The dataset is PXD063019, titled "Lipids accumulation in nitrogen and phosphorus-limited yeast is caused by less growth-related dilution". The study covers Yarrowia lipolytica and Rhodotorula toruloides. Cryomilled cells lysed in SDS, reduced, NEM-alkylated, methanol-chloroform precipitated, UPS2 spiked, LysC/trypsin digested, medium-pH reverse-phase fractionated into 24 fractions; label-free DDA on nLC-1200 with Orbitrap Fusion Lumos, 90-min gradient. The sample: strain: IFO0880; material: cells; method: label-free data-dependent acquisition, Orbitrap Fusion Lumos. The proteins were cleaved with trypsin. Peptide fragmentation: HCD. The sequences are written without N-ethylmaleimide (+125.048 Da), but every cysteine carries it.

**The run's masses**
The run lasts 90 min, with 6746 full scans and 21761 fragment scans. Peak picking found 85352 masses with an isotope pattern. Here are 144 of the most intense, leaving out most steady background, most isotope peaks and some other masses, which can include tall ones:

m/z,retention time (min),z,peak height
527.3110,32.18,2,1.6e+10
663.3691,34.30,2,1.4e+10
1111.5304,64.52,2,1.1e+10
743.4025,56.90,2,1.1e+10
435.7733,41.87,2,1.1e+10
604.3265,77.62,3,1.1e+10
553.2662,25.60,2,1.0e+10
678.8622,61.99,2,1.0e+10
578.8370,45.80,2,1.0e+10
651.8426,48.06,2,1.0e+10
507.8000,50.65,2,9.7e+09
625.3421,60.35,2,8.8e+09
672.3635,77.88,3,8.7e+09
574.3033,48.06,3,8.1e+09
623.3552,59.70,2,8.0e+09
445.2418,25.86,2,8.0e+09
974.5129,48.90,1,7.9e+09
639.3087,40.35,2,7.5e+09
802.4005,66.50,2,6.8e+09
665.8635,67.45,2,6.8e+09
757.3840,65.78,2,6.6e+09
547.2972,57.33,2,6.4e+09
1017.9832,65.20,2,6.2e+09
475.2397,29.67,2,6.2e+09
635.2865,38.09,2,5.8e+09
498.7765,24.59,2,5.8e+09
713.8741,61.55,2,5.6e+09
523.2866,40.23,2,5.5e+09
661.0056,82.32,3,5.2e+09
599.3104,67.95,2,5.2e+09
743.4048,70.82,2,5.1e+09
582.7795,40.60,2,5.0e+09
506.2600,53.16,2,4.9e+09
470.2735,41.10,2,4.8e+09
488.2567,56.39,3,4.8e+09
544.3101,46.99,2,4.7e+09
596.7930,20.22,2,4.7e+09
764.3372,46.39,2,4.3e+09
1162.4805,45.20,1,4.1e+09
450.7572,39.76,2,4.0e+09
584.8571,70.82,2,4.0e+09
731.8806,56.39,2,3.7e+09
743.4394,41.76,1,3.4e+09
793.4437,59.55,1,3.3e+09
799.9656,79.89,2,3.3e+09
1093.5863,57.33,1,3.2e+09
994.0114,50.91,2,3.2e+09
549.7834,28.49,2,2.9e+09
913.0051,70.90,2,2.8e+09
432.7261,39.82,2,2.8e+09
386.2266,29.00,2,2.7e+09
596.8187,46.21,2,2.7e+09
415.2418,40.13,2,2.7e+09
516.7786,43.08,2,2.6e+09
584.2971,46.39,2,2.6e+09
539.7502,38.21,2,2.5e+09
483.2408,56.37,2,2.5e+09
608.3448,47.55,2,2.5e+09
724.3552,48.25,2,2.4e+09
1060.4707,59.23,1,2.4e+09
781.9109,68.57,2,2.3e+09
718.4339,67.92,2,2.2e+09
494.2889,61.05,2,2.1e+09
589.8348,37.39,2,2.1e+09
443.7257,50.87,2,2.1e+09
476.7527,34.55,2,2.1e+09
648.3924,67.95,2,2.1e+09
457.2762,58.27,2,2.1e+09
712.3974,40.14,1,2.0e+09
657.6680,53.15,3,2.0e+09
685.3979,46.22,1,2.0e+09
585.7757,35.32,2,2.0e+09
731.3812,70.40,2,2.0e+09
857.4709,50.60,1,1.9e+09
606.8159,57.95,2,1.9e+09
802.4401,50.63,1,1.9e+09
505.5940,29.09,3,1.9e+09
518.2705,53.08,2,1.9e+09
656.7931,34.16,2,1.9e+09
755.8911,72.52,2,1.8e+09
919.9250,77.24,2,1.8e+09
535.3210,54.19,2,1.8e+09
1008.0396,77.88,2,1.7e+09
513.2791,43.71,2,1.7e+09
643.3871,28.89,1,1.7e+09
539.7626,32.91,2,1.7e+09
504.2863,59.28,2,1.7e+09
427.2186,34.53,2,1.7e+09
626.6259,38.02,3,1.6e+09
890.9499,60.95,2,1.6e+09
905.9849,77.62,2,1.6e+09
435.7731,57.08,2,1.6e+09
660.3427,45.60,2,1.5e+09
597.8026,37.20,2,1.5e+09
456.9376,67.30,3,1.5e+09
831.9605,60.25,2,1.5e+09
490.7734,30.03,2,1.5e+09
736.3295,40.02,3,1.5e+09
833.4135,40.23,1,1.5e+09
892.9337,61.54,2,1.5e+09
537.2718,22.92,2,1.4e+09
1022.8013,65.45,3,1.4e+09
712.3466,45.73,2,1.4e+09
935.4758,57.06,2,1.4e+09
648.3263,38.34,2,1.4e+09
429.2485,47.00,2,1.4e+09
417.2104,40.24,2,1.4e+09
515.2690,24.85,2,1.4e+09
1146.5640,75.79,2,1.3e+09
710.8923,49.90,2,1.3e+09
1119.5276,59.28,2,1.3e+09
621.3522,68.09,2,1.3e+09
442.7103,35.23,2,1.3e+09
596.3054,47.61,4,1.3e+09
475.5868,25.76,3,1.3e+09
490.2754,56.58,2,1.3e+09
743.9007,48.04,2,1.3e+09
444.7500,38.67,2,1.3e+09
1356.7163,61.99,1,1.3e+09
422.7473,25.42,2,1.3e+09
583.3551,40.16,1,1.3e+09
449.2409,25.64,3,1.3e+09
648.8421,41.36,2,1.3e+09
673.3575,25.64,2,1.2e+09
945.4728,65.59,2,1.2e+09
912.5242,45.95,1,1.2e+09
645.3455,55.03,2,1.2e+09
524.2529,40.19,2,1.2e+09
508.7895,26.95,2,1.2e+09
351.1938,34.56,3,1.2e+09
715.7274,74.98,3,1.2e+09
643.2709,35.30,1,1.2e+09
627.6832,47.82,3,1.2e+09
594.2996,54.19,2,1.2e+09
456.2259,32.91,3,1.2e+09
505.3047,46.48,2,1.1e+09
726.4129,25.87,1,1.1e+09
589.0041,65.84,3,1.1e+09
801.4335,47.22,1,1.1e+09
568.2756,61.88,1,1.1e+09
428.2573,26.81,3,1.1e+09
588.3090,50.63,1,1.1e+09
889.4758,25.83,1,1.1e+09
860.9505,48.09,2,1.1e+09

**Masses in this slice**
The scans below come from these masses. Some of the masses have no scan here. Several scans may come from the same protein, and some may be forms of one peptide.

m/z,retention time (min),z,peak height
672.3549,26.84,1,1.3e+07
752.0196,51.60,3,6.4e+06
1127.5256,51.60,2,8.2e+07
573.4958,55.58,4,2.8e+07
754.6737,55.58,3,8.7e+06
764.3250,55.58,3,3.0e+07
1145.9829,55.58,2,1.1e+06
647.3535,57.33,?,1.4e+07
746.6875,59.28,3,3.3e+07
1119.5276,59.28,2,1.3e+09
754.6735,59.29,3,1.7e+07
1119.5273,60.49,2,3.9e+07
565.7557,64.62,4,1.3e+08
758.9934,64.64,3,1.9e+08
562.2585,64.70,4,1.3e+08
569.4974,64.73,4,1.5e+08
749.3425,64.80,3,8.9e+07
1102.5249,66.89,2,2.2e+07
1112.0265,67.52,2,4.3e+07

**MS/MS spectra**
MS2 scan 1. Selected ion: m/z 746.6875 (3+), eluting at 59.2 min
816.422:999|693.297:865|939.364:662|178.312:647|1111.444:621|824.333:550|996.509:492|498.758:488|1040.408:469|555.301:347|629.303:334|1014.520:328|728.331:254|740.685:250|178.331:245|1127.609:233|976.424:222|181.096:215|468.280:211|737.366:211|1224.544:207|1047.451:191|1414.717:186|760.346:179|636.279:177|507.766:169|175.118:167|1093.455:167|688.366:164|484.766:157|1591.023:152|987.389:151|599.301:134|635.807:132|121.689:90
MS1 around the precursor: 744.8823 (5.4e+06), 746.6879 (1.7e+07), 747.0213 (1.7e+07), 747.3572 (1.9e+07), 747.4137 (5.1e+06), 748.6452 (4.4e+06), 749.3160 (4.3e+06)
First choice: IPSAVGYQPTLATDMGGM[Oxidation]QER (95%)
Assigned peaks:
y(1): 175.12
b(5): 468.28
int PTLATD: 599.30
y(5): 636.28
b(7): 688.37
y(6): 693.30
precursor-H2O³⁺: 740.69
b(8): 816.42
y(7): 824.33
y(8): 939.36
b(10)-H2O: 996.51
b(10): 1014.52
y(9): 1040.41
y(10)-CH4SO: 1047.45
y(10): 1111.44
b(11): 1127.61
y(11): 1224.54
b(14): 1414.72

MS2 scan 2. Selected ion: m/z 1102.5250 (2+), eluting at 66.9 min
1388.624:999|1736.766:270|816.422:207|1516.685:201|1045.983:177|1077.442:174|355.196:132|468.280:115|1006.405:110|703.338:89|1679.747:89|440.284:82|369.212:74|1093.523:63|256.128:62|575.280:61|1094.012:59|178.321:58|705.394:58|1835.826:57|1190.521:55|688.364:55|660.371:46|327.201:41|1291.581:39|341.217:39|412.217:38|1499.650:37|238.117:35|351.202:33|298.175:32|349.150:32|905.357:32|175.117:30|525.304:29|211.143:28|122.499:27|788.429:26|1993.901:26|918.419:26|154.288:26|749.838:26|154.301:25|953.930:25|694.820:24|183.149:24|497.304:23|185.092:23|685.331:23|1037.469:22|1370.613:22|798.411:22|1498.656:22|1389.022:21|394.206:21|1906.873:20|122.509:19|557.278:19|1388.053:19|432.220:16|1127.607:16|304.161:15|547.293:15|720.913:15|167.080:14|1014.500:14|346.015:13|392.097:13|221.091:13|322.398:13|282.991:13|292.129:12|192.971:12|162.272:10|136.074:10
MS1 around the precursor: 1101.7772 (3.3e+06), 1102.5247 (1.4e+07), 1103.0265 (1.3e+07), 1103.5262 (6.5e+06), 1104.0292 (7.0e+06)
Against scan 1, this peptide measures about 34.01 Da lighter. Recurring here: that scan's b(5), b(7), b(8), b(11) and y(1). Shifted by that mass: scan 1's y(8) to 905.36, y(9) to 1006.41, y(10) to 1077.44, y(11) to 1190.52.
First choice: IPSAVGYQPTLATD[Dehydrated]MGGMQER (70%) or IPSAVGYQPTLAT[Dehydrated]DMGGMQER (10%)
Assigned peaks for the first candidate:
immonium Y: 136.07
int PS-H2O: 167.08
y(1): 175.12
a(2): 183.15
int PS: 185.09
b(2): 211.14
int GY: 221.09
int PSA-H2O: 238.12
int PSA: 256.13
int YQ: 292.13
b(3): 298.18
y(2): 304.16
a(4): 341.22
int GYQ: 349.15
b(4)-H2O: 351.20
int PSAV: 355.20
b(4): 369.21
int PSAVG: 412.22
y(3): 432.22
a(5): 440.28
b(5): 468.28
a(6): 497.30
b(6): 525.30
int PSAVGY: 575.28
a(7): 660.37
b(7): 688.36
y(13)²⁺: 694.82
y(14)-H2O²⁺: 749.84
a(8): 788.43
b(8)-H2O: 798.41
b(8): 816.42
y(8): 905.36
y(17)²⁺: 918.42
y(9): 1006.41
y(20)-NH3²⁺: 1037.47
y(20)²⁺: 1045.98
y(10): 1077.44
precursor-H2O²⁺: 1093.52
precursor-NH3²⁺: 1094.01
b(11): 1127.61
y(11): 1190.52
y(12): 1291.58
y(13)-H2O: 1370.61
y(13): 1388.62
y(14)-NH3: 1499.65
y(14): 1516.69
y(15): 1679.75
y(16): 1736.77
y(17): 1835.83
y(18): 1906.87
y(19): 1993.90

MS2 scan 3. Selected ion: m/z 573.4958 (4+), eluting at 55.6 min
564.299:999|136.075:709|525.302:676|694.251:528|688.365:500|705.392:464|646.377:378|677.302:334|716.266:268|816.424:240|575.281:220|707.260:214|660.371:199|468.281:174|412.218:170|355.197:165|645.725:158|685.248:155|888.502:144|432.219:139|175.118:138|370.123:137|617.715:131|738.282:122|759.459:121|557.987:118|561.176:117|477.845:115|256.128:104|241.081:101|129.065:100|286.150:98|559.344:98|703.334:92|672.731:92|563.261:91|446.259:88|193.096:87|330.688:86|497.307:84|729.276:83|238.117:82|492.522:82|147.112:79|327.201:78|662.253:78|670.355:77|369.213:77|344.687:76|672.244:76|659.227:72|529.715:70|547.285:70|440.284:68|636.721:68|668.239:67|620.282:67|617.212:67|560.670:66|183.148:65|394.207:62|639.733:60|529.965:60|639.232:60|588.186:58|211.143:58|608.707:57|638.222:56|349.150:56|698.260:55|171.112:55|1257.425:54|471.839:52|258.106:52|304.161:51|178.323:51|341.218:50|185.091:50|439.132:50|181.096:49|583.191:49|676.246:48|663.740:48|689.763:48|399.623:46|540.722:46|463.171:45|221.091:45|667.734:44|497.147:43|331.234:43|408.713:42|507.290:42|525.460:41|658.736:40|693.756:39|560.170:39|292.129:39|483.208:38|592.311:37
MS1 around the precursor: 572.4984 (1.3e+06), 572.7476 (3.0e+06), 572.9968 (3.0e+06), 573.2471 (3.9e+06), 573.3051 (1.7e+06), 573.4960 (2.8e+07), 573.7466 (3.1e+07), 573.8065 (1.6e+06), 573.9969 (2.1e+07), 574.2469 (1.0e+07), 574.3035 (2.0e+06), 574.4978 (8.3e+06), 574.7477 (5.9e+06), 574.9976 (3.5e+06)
Against scan 1, this peptide measures about 52.91 Da heavier. The peaks in common include that scan's b(5), b(7), b(8) and y(1).
First choice: IPSAVGYQPTLATDM[Oxidation]GGMQER with an iron(III) ion in place of three protons (+52.911 Da) (unlocalised) (90%)
Assigned peaks:
immonium Y: 136.08
y(1): 175.12
a(2): 183.15
b(2): 211.14
int PSA-H2O: 238.12
int PSA: 256.13
y(2)-H2O: 286.15
y(2): 304.16
a(4): 341.22
int GYQ: 349.15
int PSAV: 355.20
b(4): 369.21
int PSAVG: 412.22
y(3): 432.22
a(5): 440.28
b(5): 468.28
a(6): 497.31
b(6)-H2O: 507.29
b(6): 525.30
y(4): 563.26
int PSAVGY: 575.28
y(5): 620.28
a(7): 660.37
b(7)-H2O: 670.36
y(6): 677.30
b(7): 688.37
y(13)-H2O²⁺: 729.28
y(13)²⁺: 738.28
b(8): 816.42

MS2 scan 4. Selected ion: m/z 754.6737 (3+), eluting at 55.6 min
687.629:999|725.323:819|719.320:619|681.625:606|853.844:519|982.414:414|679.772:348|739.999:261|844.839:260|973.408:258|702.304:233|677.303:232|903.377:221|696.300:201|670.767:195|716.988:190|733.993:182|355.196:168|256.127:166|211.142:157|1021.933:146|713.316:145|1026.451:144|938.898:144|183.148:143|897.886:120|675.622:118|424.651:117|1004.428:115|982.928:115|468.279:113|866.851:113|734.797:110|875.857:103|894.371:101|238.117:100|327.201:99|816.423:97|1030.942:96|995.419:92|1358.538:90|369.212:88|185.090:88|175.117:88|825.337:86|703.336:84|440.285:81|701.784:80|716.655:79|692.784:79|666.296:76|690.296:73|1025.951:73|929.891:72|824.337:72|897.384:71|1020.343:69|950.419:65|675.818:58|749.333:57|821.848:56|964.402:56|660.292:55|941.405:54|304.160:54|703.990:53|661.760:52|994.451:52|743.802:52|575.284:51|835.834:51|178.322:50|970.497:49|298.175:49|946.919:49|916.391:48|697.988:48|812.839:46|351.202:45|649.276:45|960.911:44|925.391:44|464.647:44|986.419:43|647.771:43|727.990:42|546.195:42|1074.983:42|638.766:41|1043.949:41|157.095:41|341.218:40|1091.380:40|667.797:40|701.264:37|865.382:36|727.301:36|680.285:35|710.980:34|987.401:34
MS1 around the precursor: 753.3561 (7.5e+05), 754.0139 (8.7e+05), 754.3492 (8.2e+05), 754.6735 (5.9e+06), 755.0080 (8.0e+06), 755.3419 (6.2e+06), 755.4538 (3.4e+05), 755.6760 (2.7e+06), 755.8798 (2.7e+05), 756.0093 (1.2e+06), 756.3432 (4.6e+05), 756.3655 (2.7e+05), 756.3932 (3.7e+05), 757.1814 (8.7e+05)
First choice: IPSAVGYQPTLATDM[Oxidation]GGMQER plus an aluminium ion in place of three protons (+23.958 Da), site not determined (40%)
Assigned peaks:
y(1): 175.12
a(2): 183.15
b(2): 211.14
b(3): 298.18
y(2): 304.16
a(4): 341.22
b(4)-H2O: 351.20
b(4): 369.21
a(5): 440.29
b(5): 468.28
y(6): 677.30
b(8): 816.42
y(7): 824.34
y(16)²⁺: 897.89
y(17)-NH3²⁺: 938.90
y(18)²⁺: 982.93
y(19)²⁺: 1026.45
y(20)²⁺: 1074.98

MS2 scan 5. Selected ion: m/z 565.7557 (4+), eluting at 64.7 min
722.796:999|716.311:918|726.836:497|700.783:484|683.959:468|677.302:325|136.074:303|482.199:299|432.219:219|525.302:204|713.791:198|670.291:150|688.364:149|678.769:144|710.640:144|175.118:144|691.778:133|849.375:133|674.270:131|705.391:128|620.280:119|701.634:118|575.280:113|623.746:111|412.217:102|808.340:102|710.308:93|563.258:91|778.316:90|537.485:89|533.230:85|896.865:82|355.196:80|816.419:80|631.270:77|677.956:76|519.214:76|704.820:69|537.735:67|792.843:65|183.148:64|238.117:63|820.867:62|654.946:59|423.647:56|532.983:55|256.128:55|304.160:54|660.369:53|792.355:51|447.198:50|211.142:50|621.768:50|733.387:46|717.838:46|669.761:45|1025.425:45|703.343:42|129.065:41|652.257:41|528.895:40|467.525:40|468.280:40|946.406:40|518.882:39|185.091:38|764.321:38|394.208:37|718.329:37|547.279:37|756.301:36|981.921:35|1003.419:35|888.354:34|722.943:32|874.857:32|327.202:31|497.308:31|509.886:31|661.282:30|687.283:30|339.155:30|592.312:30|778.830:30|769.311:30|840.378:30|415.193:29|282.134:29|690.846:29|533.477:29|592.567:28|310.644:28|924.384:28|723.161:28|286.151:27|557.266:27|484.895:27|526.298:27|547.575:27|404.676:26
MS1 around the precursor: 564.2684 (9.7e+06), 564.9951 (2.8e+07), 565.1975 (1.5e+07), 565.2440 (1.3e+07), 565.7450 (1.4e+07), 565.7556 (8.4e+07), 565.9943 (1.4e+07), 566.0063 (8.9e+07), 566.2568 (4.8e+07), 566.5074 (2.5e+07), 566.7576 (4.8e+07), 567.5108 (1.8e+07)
Compared with scan 1, this peptide measures about 21.95 Da heavier. Recurring here: that scan's b(5), b(7), b(8) and y(1).
First choice: IPSAVGYQPTLATDMGGMQER with a calcium ion in place of two protons (+37.947 Da); the site is not settled (90%)
Assigned peaks:
immonium Y: 136.07
y(1): 175.12
a(2): 183.15
b(2): 211.14
int PSA-H2O: 238.12
int PSA: 256.13
y(4)²⁺: 282.13
y(2)-H2O: 286.15
y(2): 304.16
y(5)²⁺: 310.64
y(6)²⁺: 339.16
int PSAV: 355.20
y(7)²⁺: 404.68
int PSAVG: 412.22
y(3)-NH3: 415.19
y(3): 432.22
b(5): 468.28
a(6): 497.31
b(6): 525.30
y(20)⁴⁺: 537.49
y(20)⁴⁺ isotope: 537.74
y(4): 563.26
int PSAVGY: 575.28
y(5): 620.28
y(11)²⁺: 623.75
a(7): 660.37
y(12)²⁺: 674.27
y(6): 677.30
b(7): 688.36
y(13)-H2O²⁺: 713.79
y(13)²⁺: 722.80
y(14)-NH3²⁺: 778.32
y(7): 808.34
b(8): 816.42
y(16)-NH3²⁺: 888.35
y(16)²⁺: 896.87
y(17)²⁺: 946.41
y(18)²⁺: 981.92
y(19)²⁺: 1025.43

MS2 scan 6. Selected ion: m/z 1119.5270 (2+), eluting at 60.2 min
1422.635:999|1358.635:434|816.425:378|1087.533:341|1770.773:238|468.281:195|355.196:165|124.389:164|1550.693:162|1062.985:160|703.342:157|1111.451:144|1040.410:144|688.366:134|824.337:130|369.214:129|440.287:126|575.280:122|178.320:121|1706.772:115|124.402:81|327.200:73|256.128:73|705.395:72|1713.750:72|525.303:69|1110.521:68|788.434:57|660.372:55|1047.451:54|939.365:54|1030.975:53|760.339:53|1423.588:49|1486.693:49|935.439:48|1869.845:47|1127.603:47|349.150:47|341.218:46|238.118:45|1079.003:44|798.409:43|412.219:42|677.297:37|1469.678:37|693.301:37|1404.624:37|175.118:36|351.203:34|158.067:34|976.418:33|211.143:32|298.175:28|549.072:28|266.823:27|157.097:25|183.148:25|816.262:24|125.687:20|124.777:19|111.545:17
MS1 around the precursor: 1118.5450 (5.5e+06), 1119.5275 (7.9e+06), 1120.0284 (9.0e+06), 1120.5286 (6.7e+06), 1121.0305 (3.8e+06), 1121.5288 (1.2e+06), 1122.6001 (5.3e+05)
The same neutral mass as scan 1, in a different charge state. Shared peaks include scan 1's b(8), b(11), y(1), y(6), y(7), y(8), y(9) and y(10).
First choice: IPSAVGYQPTLATDMGGM[Oxidation]QER (60%) or IPSAVGYQPTLATDM[Oxidation]GGMQER (35%)
Assigned peaks for the first candidate:
int VG: 157.10
y(1): 175.12
a(2): 183.15
b(2): 211.14
int PSA-H2O: 238.12
int PSA: 256.13
b(3): 298.18
a(4): 341.22
int GYQ: 349.15
b(4)-H2O: 351.20
int PSAV: 355.20
b(4): 369.21
int PSAVG: 412.22
a(5): 440.29
b(5): 468.28
b(6): 525.30
int PSAVGY: 575.28
a(7): 660.37
b(7): 688.37
y(6): 693.30
y(7)-CH4SO: 760.34
a(8): 788.43
b(8)-H2O: 798.41
b(8): 816.43
y(7): 824.34
y(8): 939.37
y(9)-CH4SO: 976.42
y(9): 1040.41
y(10)-CH4SO: 1047.45
y(20)²⁺: 1062.99
precursor-CH4SO²⁺: 1087.53
precursor-H2O²⁺: 1110.52
y(10): 1111.45
b(11): 1127.60
y(13)-CH4SO: 1358.64
y(13)-H2O: 1404.62
y(13): 1422.64
y(14)-CH4SO: 1486.69
y(14): 1550.69
y(16)-CH4SO: 1706.77
y(15): 1713.75
y(16): 1770.77
y(17): 1869.85

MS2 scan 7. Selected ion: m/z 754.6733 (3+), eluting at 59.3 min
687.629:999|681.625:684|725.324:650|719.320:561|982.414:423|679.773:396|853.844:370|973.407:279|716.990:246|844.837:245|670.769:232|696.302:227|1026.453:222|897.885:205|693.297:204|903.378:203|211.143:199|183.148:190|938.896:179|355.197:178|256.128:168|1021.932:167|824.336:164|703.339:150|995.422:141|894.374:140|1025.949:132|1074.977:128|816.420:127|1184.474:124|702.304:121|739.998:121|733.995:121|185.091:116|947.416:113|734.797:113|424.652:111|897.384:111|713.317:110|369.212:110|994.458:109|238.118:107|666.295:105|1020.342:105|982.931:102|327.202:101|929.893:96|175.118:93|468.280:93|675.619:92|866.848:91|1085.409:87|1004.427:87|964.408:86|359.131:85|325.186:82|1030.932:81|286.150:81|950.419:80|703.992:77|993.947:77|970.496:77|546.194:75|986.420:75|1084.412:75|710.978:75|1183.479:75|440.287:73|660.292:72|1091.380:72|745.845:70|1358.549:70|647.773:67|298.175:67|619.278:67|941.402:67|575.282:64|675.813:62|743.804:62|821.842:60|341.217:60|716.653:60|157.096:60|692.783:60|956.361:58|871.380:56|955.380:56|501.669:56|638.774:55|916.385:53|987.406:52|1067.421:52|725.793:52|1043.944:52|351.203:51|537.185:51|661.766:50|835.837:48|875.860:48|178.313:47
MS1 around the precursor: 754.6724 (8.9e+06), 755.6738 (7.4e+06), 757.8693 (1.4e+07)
First choice: IPSAVGYQPTLATDMGGM[Oxidation]QER + an aluminium ion in place of three protons (+23.958 Da) (site open) (40%)
Assigned peaks:
y(1): 175.12
a(2): 183.15
b(2): 211.14
y(2)-H2O: 286.15
b(3): 298.18
a(4): 341.22
b(4)-H2O: 351.20
b(4): 369.21
a(5): 440.29
b(5): 468.28
y(6): 693.30
b(8): 816.42
y(7): 824.34
y(16)²⁺: 897.89
y(17)-NH3²⁺: 938.90
y(17)²⁺: 947.42
y(18)²⁺: 982.93
y(19)²⁺: 1026.45
y(20)²⁺: 1074.98

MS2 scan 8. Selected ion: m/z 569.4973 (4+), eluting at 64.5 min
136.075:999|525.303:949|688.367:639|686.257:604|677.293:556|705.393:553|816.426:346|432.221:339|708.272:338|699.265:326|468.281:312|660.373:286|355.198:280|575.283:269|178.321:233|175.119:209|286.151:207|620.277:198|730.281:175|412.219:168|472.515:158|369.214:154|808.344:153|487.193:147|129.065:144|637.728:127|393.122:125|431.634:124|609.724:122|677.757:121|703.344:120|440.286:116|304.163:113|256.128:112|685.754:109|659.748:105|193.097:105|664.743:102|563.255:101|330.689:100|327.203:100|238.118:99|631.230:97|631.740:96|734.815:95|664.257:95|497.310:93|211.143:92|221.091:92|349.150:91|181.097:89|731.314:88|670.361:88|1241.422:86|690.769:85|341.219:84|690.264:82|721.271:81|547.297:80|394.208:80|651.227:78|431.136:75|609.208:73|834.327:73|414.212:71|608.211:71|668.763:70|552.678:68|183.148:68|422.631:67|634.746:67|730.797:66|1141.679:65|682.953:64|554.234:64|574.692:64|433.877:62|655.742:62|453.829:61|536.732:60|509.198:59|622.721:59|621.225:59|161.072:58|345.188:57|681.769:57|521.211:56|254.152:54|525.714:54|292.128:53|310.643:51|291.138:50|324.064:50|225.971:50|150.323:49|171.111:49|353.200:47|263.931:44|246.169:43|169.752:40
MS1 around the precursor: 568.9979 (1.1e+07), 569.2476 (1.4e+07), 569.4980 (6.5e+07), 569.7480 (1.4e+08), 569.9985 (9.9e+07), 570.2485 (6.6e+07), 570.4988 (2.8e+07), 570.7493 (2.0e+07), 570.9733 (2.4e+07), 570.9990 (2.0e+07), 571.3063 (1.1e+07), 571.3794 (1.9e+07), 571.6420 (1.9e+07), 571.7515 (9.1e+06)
Against scan 3, this peptide measures about 15.99 Da lighter. Recurring here: scan 3's b(6), b(7), b(8), y(1), y(2), y(3), y(4) and y(5). Shifted by that mass, divided by the ion's charge: that scan's y(13)²⁺ to 730.28.
First choice: IPSAVGYQPTLATDMGGMQER with an iron(III) ion in place of three protons (+52.911 Da) (unlocalised) (90%)
Assigned peaks:
immonium Y: 136.08
int AV: 171.11
y(1): 175.12
a(2): 183.15
int GY-CO: 193.10
b(2): 211.14
int GY: 221.09
int PSA-H2O: 238.12
int PSA: 256.13
y(2)-H2O: 286.15
int YQ: 292.13
y(2): 304.16
y(5)²⁺: 310.64
a(4): 341.22
int GYQ: 349.15
int PSAV: 355.20
b(4): 369.21
int PSAVG: 412.22
y(3)-H2O: 414.21
y(3): 432.22
a(5): 440.29
b(5): 468.28
a(6): 497.31
b(6): 525.30
y(4): 563.26
y(10)²⁺: 574.69
int PSAVGY: 575.28
y(5): 620.28
y(11)-NH3²⁺: 622.72
y(11)²⁺: 631.23
a(7): 660.37
b(7)-H2O: 670.36
b(7): 688.37
y(13)-H2O²⁺: 721.27
y(13)²⁺: 730.28
y(7): 808.34
b(8): 816.43

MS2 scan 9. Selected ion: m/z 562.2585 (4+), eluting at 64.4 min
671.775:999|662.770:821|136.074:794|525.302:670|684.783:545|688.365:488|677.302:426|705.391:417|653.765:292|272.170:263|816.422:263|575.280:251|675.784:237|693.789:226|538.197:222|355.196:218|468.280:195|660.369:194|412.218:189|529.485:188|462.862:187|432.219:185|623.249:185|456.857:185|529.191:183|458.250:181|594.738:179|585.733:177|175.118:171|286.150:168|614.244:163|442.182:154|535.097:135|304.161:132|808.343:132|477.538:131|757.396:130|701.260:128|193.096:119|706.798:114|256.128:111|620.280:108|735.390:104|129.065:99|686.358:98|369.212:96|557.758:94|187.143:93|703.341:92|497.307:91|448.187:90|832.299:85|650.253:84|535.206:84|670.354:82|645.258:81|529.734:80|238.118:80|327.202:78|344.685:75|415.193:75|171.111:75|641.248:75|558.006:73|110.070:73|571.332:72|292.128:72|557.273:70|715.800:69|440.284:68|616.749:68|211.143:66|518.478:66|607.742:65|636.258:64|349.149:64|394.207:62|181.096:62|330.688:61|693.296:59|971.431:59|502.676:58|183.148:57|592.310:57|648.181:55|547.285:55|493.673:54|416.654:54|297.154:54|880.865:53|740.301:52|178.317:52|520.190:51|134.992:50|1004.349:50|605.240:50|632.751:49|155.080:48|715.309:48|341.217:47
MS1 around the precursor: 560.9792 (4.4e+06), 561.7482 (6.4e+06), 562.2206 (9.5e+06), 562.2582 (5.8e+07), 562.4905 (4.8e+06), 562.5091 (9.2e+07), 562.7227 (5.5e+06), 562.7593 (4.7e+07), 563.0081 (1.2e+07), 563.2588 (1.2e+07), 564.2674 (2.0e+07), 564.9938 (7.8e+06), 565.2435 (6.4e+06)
Compared with scan 1, the neutral mass is about 7.96 Da heavier. Shared peaks include scan 1's b(5), b(7), b(8) and y(1).
First choice: IPSAVGYQPTLATDMGGMQER and an aluminium ion in place of three protons (+23.958 Da), position not fixed by the fragments (90%)
Assigned peaks:
immonium Y: 136.07
y(1): 175.12
a(2): 183.15
b(2): 211.14
int PSA-H2O: 238.12
int PSA: 256.13
y(2)-H2O: 286.15
y(2): 304.16
a(4): 341.22
int GYQ: 349.15
int PSAV: 355.20
b(4): 369.21
int PSAVG: 412.22
y(3)-NH3: 415.19
y(3): 432.22
a(5): 440.28
b(5): 468.28
a(6): 497.31
b(6): 525.30
precursor-H2O⁴⁺: 557.76
precursor-NH3⁴⁺: 558.01
int PSAVGY: 575.28
y(11)-H2O²⁺: 607.74
y(11)²⁺: 616.75
y(5): 620.28
a(7): 660.37
b(7)-H2O: 670.35
y(6): 677.30
b(7): 688.37
y(13)-H2O²⁺: 706.80
y(13)²⁺: 715.80
y(7): 808.34
b(8): 816.42
y(16)-H2O²⁺: 880.87

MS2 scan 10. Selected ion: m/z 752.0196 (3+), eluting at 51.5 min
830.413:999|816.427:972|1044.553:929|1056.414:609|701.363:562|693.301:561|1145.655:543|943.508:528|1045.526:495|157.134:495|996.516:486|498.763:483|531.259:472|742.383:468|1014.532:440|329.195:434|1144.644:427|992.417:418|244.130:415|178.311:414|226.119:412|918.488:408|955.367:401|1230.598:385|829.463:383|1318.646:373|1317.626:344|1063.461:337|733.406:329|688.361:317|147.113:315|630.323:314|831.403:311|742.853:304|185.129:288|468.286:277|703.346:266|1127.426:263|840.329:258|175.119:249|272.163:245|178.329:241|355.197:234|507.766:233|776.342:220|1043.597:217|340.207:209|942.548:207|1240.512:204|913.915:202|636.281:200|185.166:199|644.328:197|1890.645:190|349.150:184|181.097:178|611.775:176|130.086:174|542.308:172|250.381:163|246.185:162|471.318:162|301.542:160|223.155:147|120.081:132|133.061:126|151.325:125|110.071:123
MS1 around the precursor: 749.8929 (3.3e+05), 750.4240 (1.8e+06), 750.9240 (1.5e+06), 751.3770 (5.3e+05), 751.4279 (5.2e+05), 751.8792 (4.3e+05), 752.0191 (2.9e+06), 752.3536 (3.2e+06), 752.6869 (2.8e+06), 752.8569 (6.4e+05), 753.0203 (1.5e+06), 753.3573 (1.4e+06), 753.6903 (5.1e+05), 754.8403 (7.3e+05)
Compared with scan 1, this peptide measures about 16.00 Da heavier. Shared peaks include scan 1's b(5), b(7), b(8), b(10), y(1), y(5) and y(6). Shifted by that mass: that scan's y(7) to 840.33, y(8) to 955.37, y(9) to 1056.41, y(10) to 1127.43.
First choice: IPSAVGYQPTLATDM[Oxidation]GGM[Oxidation]QER (99%)
Assigned peaks:
y(1): 175.12
int GYQ: 349.15
int PSAV: 355.20
b(5): 468.29
y(11)-H2O²⁺: 611.78
y(5): 636.28
b(7): 688.36
y(6): 693.30
y(7)-CH4SO: 776.34
b(8): 816.43
y(7): 840.33
y(8): 955.37
y(9)-CH4SO: 992.42
b(10)-H2O: 996.52
b(10): 1014.53
y(9): 1056.41
y(10): 1127.43
y(11): 1240.51

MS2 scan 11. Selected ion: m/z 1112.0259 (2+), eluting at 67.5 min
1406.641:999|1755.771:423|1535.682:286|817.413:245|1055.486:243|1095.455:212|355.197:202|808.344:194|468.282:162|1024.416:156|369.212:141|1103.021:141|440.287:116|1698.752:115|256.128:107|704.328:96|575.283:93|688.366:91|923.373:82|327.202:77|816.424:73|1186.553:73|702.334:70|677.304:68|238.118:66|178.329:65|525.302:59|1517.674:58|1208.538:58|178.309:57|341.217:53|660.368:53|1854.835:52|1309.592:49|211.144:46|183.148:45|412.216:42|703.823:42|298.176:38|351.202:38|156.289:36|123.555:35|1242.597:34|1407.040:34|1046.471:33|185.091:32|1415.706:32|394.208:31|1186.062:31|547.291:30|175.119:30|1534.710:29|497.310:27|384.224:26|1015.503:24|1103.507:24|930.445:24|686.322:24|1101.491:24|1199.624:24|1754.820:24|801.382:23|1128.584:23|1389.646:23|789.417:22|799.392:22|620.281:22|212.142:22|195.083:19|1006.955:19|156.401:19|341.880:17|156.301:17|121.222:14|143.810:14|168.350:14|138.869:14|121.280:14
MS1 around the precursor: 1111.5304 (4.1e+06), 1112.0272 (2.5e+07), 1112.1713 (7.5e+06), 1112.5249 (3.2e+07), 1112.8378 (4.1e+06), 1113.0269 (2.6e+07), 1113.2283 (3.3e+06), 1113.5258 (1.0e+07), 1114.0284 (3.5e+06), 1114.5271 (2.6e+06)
Against scan 1, the neutral mass is about 15.00 Da lighter. The peaks in common include that scan's b(5), b(7) and y(1).
First choice: IPSAVGYQ[Deamidated]PTLATDMGGMQER (99%)
Assigned peaks:
y(1): 175.12
a(2): 183.15
int PS: 185.09
b(2): 211.14
int PSA-H2O: 238.12
int PSA: 256.13
b(3): 298.18
a(4): 341.22
b(4)-H2O: 351.20
int PSAV: 355.20
b(4): 369.21
int PSAVG: 412.22
a(5): 440.29
b(5): 468.28
a(6): 497.31
b(6): 525.30
int PSAVGY: 575.28
y(5): 620.28
a(7): 660.37
y(6): 677.30
b(7): 688.37
y(13)²⁺: 703.82
a(8): 789.42
b(8)-H2O: 799.39
y(7): 808.34
b(8): 817.41
y(8): 923.37
y(19)²⁺: 1006.96
b(10): 1015.50
y(9): 1024.42
y(20)-H2O²⁺: 1046.47
y(20)²⁺: 1055.49
y(10): 1095.46
precursor-H2O²⁺: 1103.02
precursor-NH3²⁺: 1103.51
b(11): 1128.58
b(12): 1199.62
y(11): 1208.54
y(12): 1309.59
y(13): 1406.64
b(14): 1415.71
y(14)-H2O: 1517.67
y(14): 1535.68
y(15): 1698.75
y(16): 1755.77
y(17): 1854.84

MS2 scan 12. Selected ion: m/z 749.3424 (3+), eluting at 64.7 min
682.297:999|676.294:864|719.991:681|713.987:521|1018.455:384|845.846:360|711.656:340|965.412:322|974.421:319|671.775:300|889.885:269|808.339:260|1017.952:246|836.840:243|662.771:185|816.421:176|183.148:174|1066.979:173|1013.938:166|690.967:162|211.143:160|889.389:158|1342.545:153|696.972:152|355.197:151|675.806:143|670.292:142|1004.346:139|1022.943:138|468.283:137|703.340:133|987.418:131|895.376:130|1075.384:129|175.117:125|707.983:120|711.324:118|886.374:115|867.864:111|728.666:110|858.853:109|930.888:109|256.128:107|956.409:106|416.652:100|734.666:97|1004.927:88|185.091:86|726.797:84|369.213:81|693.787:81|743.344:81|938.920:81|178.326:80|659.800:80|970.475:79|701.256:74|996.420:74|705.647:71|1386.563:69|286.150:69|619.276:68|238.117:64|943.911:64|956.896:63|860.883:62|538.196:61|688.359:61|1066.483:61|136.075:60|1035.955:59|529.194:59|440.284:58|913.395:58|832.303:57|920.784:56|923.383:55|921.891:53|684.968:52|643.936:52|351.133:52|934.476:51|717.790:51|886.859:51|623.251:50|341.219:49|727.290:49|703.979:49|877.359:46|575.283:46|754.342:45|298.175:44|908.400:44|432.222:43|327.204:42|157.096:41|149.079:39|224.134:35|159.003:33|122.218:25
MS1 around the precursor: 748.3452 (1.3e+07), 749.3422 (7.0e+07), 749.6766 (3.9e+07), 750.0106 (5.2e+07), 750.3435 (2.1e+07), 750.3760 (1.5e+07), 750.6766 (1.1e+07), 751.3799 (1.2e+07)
The same neutral mass as scan 9, at another charge and at about the same time. A modification may sit on another residue here, which would move the fragments between the two sites. Recurring here: that scan's b(2), b(4), b(5), b(7), b(8) and y(1).
First choice: IPSAVGYQPTLATDMGGMQER + an aluminium ion in place of three protons (+23.958 Da) (site open) (90%)
Assigned peaks:
immonium Y: 136.08
y(1): 175.12
a(2): 183.15
b(2): 211.14
b(3): 298.18
a(4): 341.22
y(6)²⁺: 351.13
b(4): 369.21
y(7)²⁺: 416.65
a(5): 440.28
b(5): 468.28
b(7): 688.36
y(6): 701.26
precursor-H2O³⁺: 743.34
b(8): 816.42
y(7): 832.30
y(16)²⁺: 889.89
y(17)-NH3²⁺: 930.89
y(19)²⁺: 1018.46
y(20)²⁺: 1066.98

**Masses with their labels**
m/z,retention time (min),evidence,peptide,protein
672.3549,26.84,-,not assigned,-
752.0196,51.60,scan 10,IPSAVGYQPTLATDM[Oxidation]GGM[Oxidation]QER,ATP synthase subunit beta (A0A061BL56)
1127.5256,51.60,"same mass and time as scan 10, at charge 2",IPSAVGYQPTLATDM[Oxidation]GGM[Oxidation]QER,ATP synthase subunit beta (A0A061BL56)
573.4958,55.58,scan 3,"IPSAVGYQPTLATDM[Oxidation]GGMQER plus an iron(III) ion in place of three protons (+52.911 Da), site not determined",ATP synthase subunit beta (A0A061BL56)
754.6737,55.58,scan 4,IPSAVGYQPTLATDM[Oxidation]GGMQER + an aluminium ion in place of three protons (+23.958 Da) (site open) (only a guess),"ATP synthase subunit beta (A0A061BL56), if the peptide is right"
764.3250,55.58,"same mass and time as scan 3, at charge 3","IPSAVGYQPTLATDM[Oxidation]GGMQER plus an iron(III) ion in place of three protons (+52.911 Da), site not determined",ATP synthase subunit beta (A0A061BL56)
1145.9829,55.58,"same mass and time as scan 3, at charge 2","IPSAVGYQPTLATDM[Oxidation]GGMQER and an iron(III) ion in place of three protons (+52.911 Da), position not fixed by the fragments",ATP synthase subunit beta (A0A061BL56)
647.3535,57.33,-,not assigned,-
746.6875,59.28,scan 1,IPSAVGYQPTLATDMGGM[Oxidation]QER,ATP synthase subunit beta (A0A061BL56)
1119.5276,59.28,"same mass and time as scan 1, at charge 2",IPSAVGYQPTLATDMGGM[Oxidation]QER,ATP synthase subunit beta (A0A061BL56)
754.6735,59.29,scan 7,IPSAVGYQPTLATDMGGM[Oxidation]QER with an aluminium ion in place of three protons (+23.958 Da); the site is not settled (only a guess),"ATP synthase subunit beta (A0A061BL56), if the peptide is right"
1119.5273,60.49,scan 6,IPSAVGYQPTLATDMGGM[Oxidation]QER (site uncertain),ATP synthase subunit beta (A0A061BL56)
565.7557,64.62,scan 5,IPSAVGYQPTLATDMGGMQER with a calcium ion in place of two protons (+37.947 Da) (unlocalised),ATP synthase subunit beta (A0A061BL56)
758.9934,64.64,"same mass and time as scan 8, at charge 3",IPSAVGYQPTLATDMGGMQER + an iron(III) ion in place of three protons (+52.911 Da) (site open),ATP synthase subunit beta (A0A061BL56)
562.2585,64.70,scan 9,"IPSAVGYQPTLATDMGGMQER, carrying an aluminium ion in place of three protons (+23.958 Da) at an undetermined site",ATP synthase subunit beta (A0A061BL56)
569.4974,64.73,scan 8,"IPSAVGYQPTLATDMGGMQER, carrying an iron(III) ion in place of three protons (+52.911 Da) at an undetermined site",ATP synthase subunit beta (A0A061BL56)
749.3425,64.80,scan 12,IPSAVGYQPTLATDMGGMQER with an aluminium ion in place of three protons (+23.958 Da); the site is not settled,ATP synthase subunit beta (A0A061BL56)
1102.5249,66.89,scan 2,IPSAVGYQPTLATD[Dehydrated]MGGMQER (uncertain),"ATP synthase subunit beta (A0A061BL56), if the peptide is right"
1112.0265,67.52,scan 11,IPSAVGYQ[Deamidated]PTLATDMGGMQER,ATP synthase subunit beta (A0A061BL56)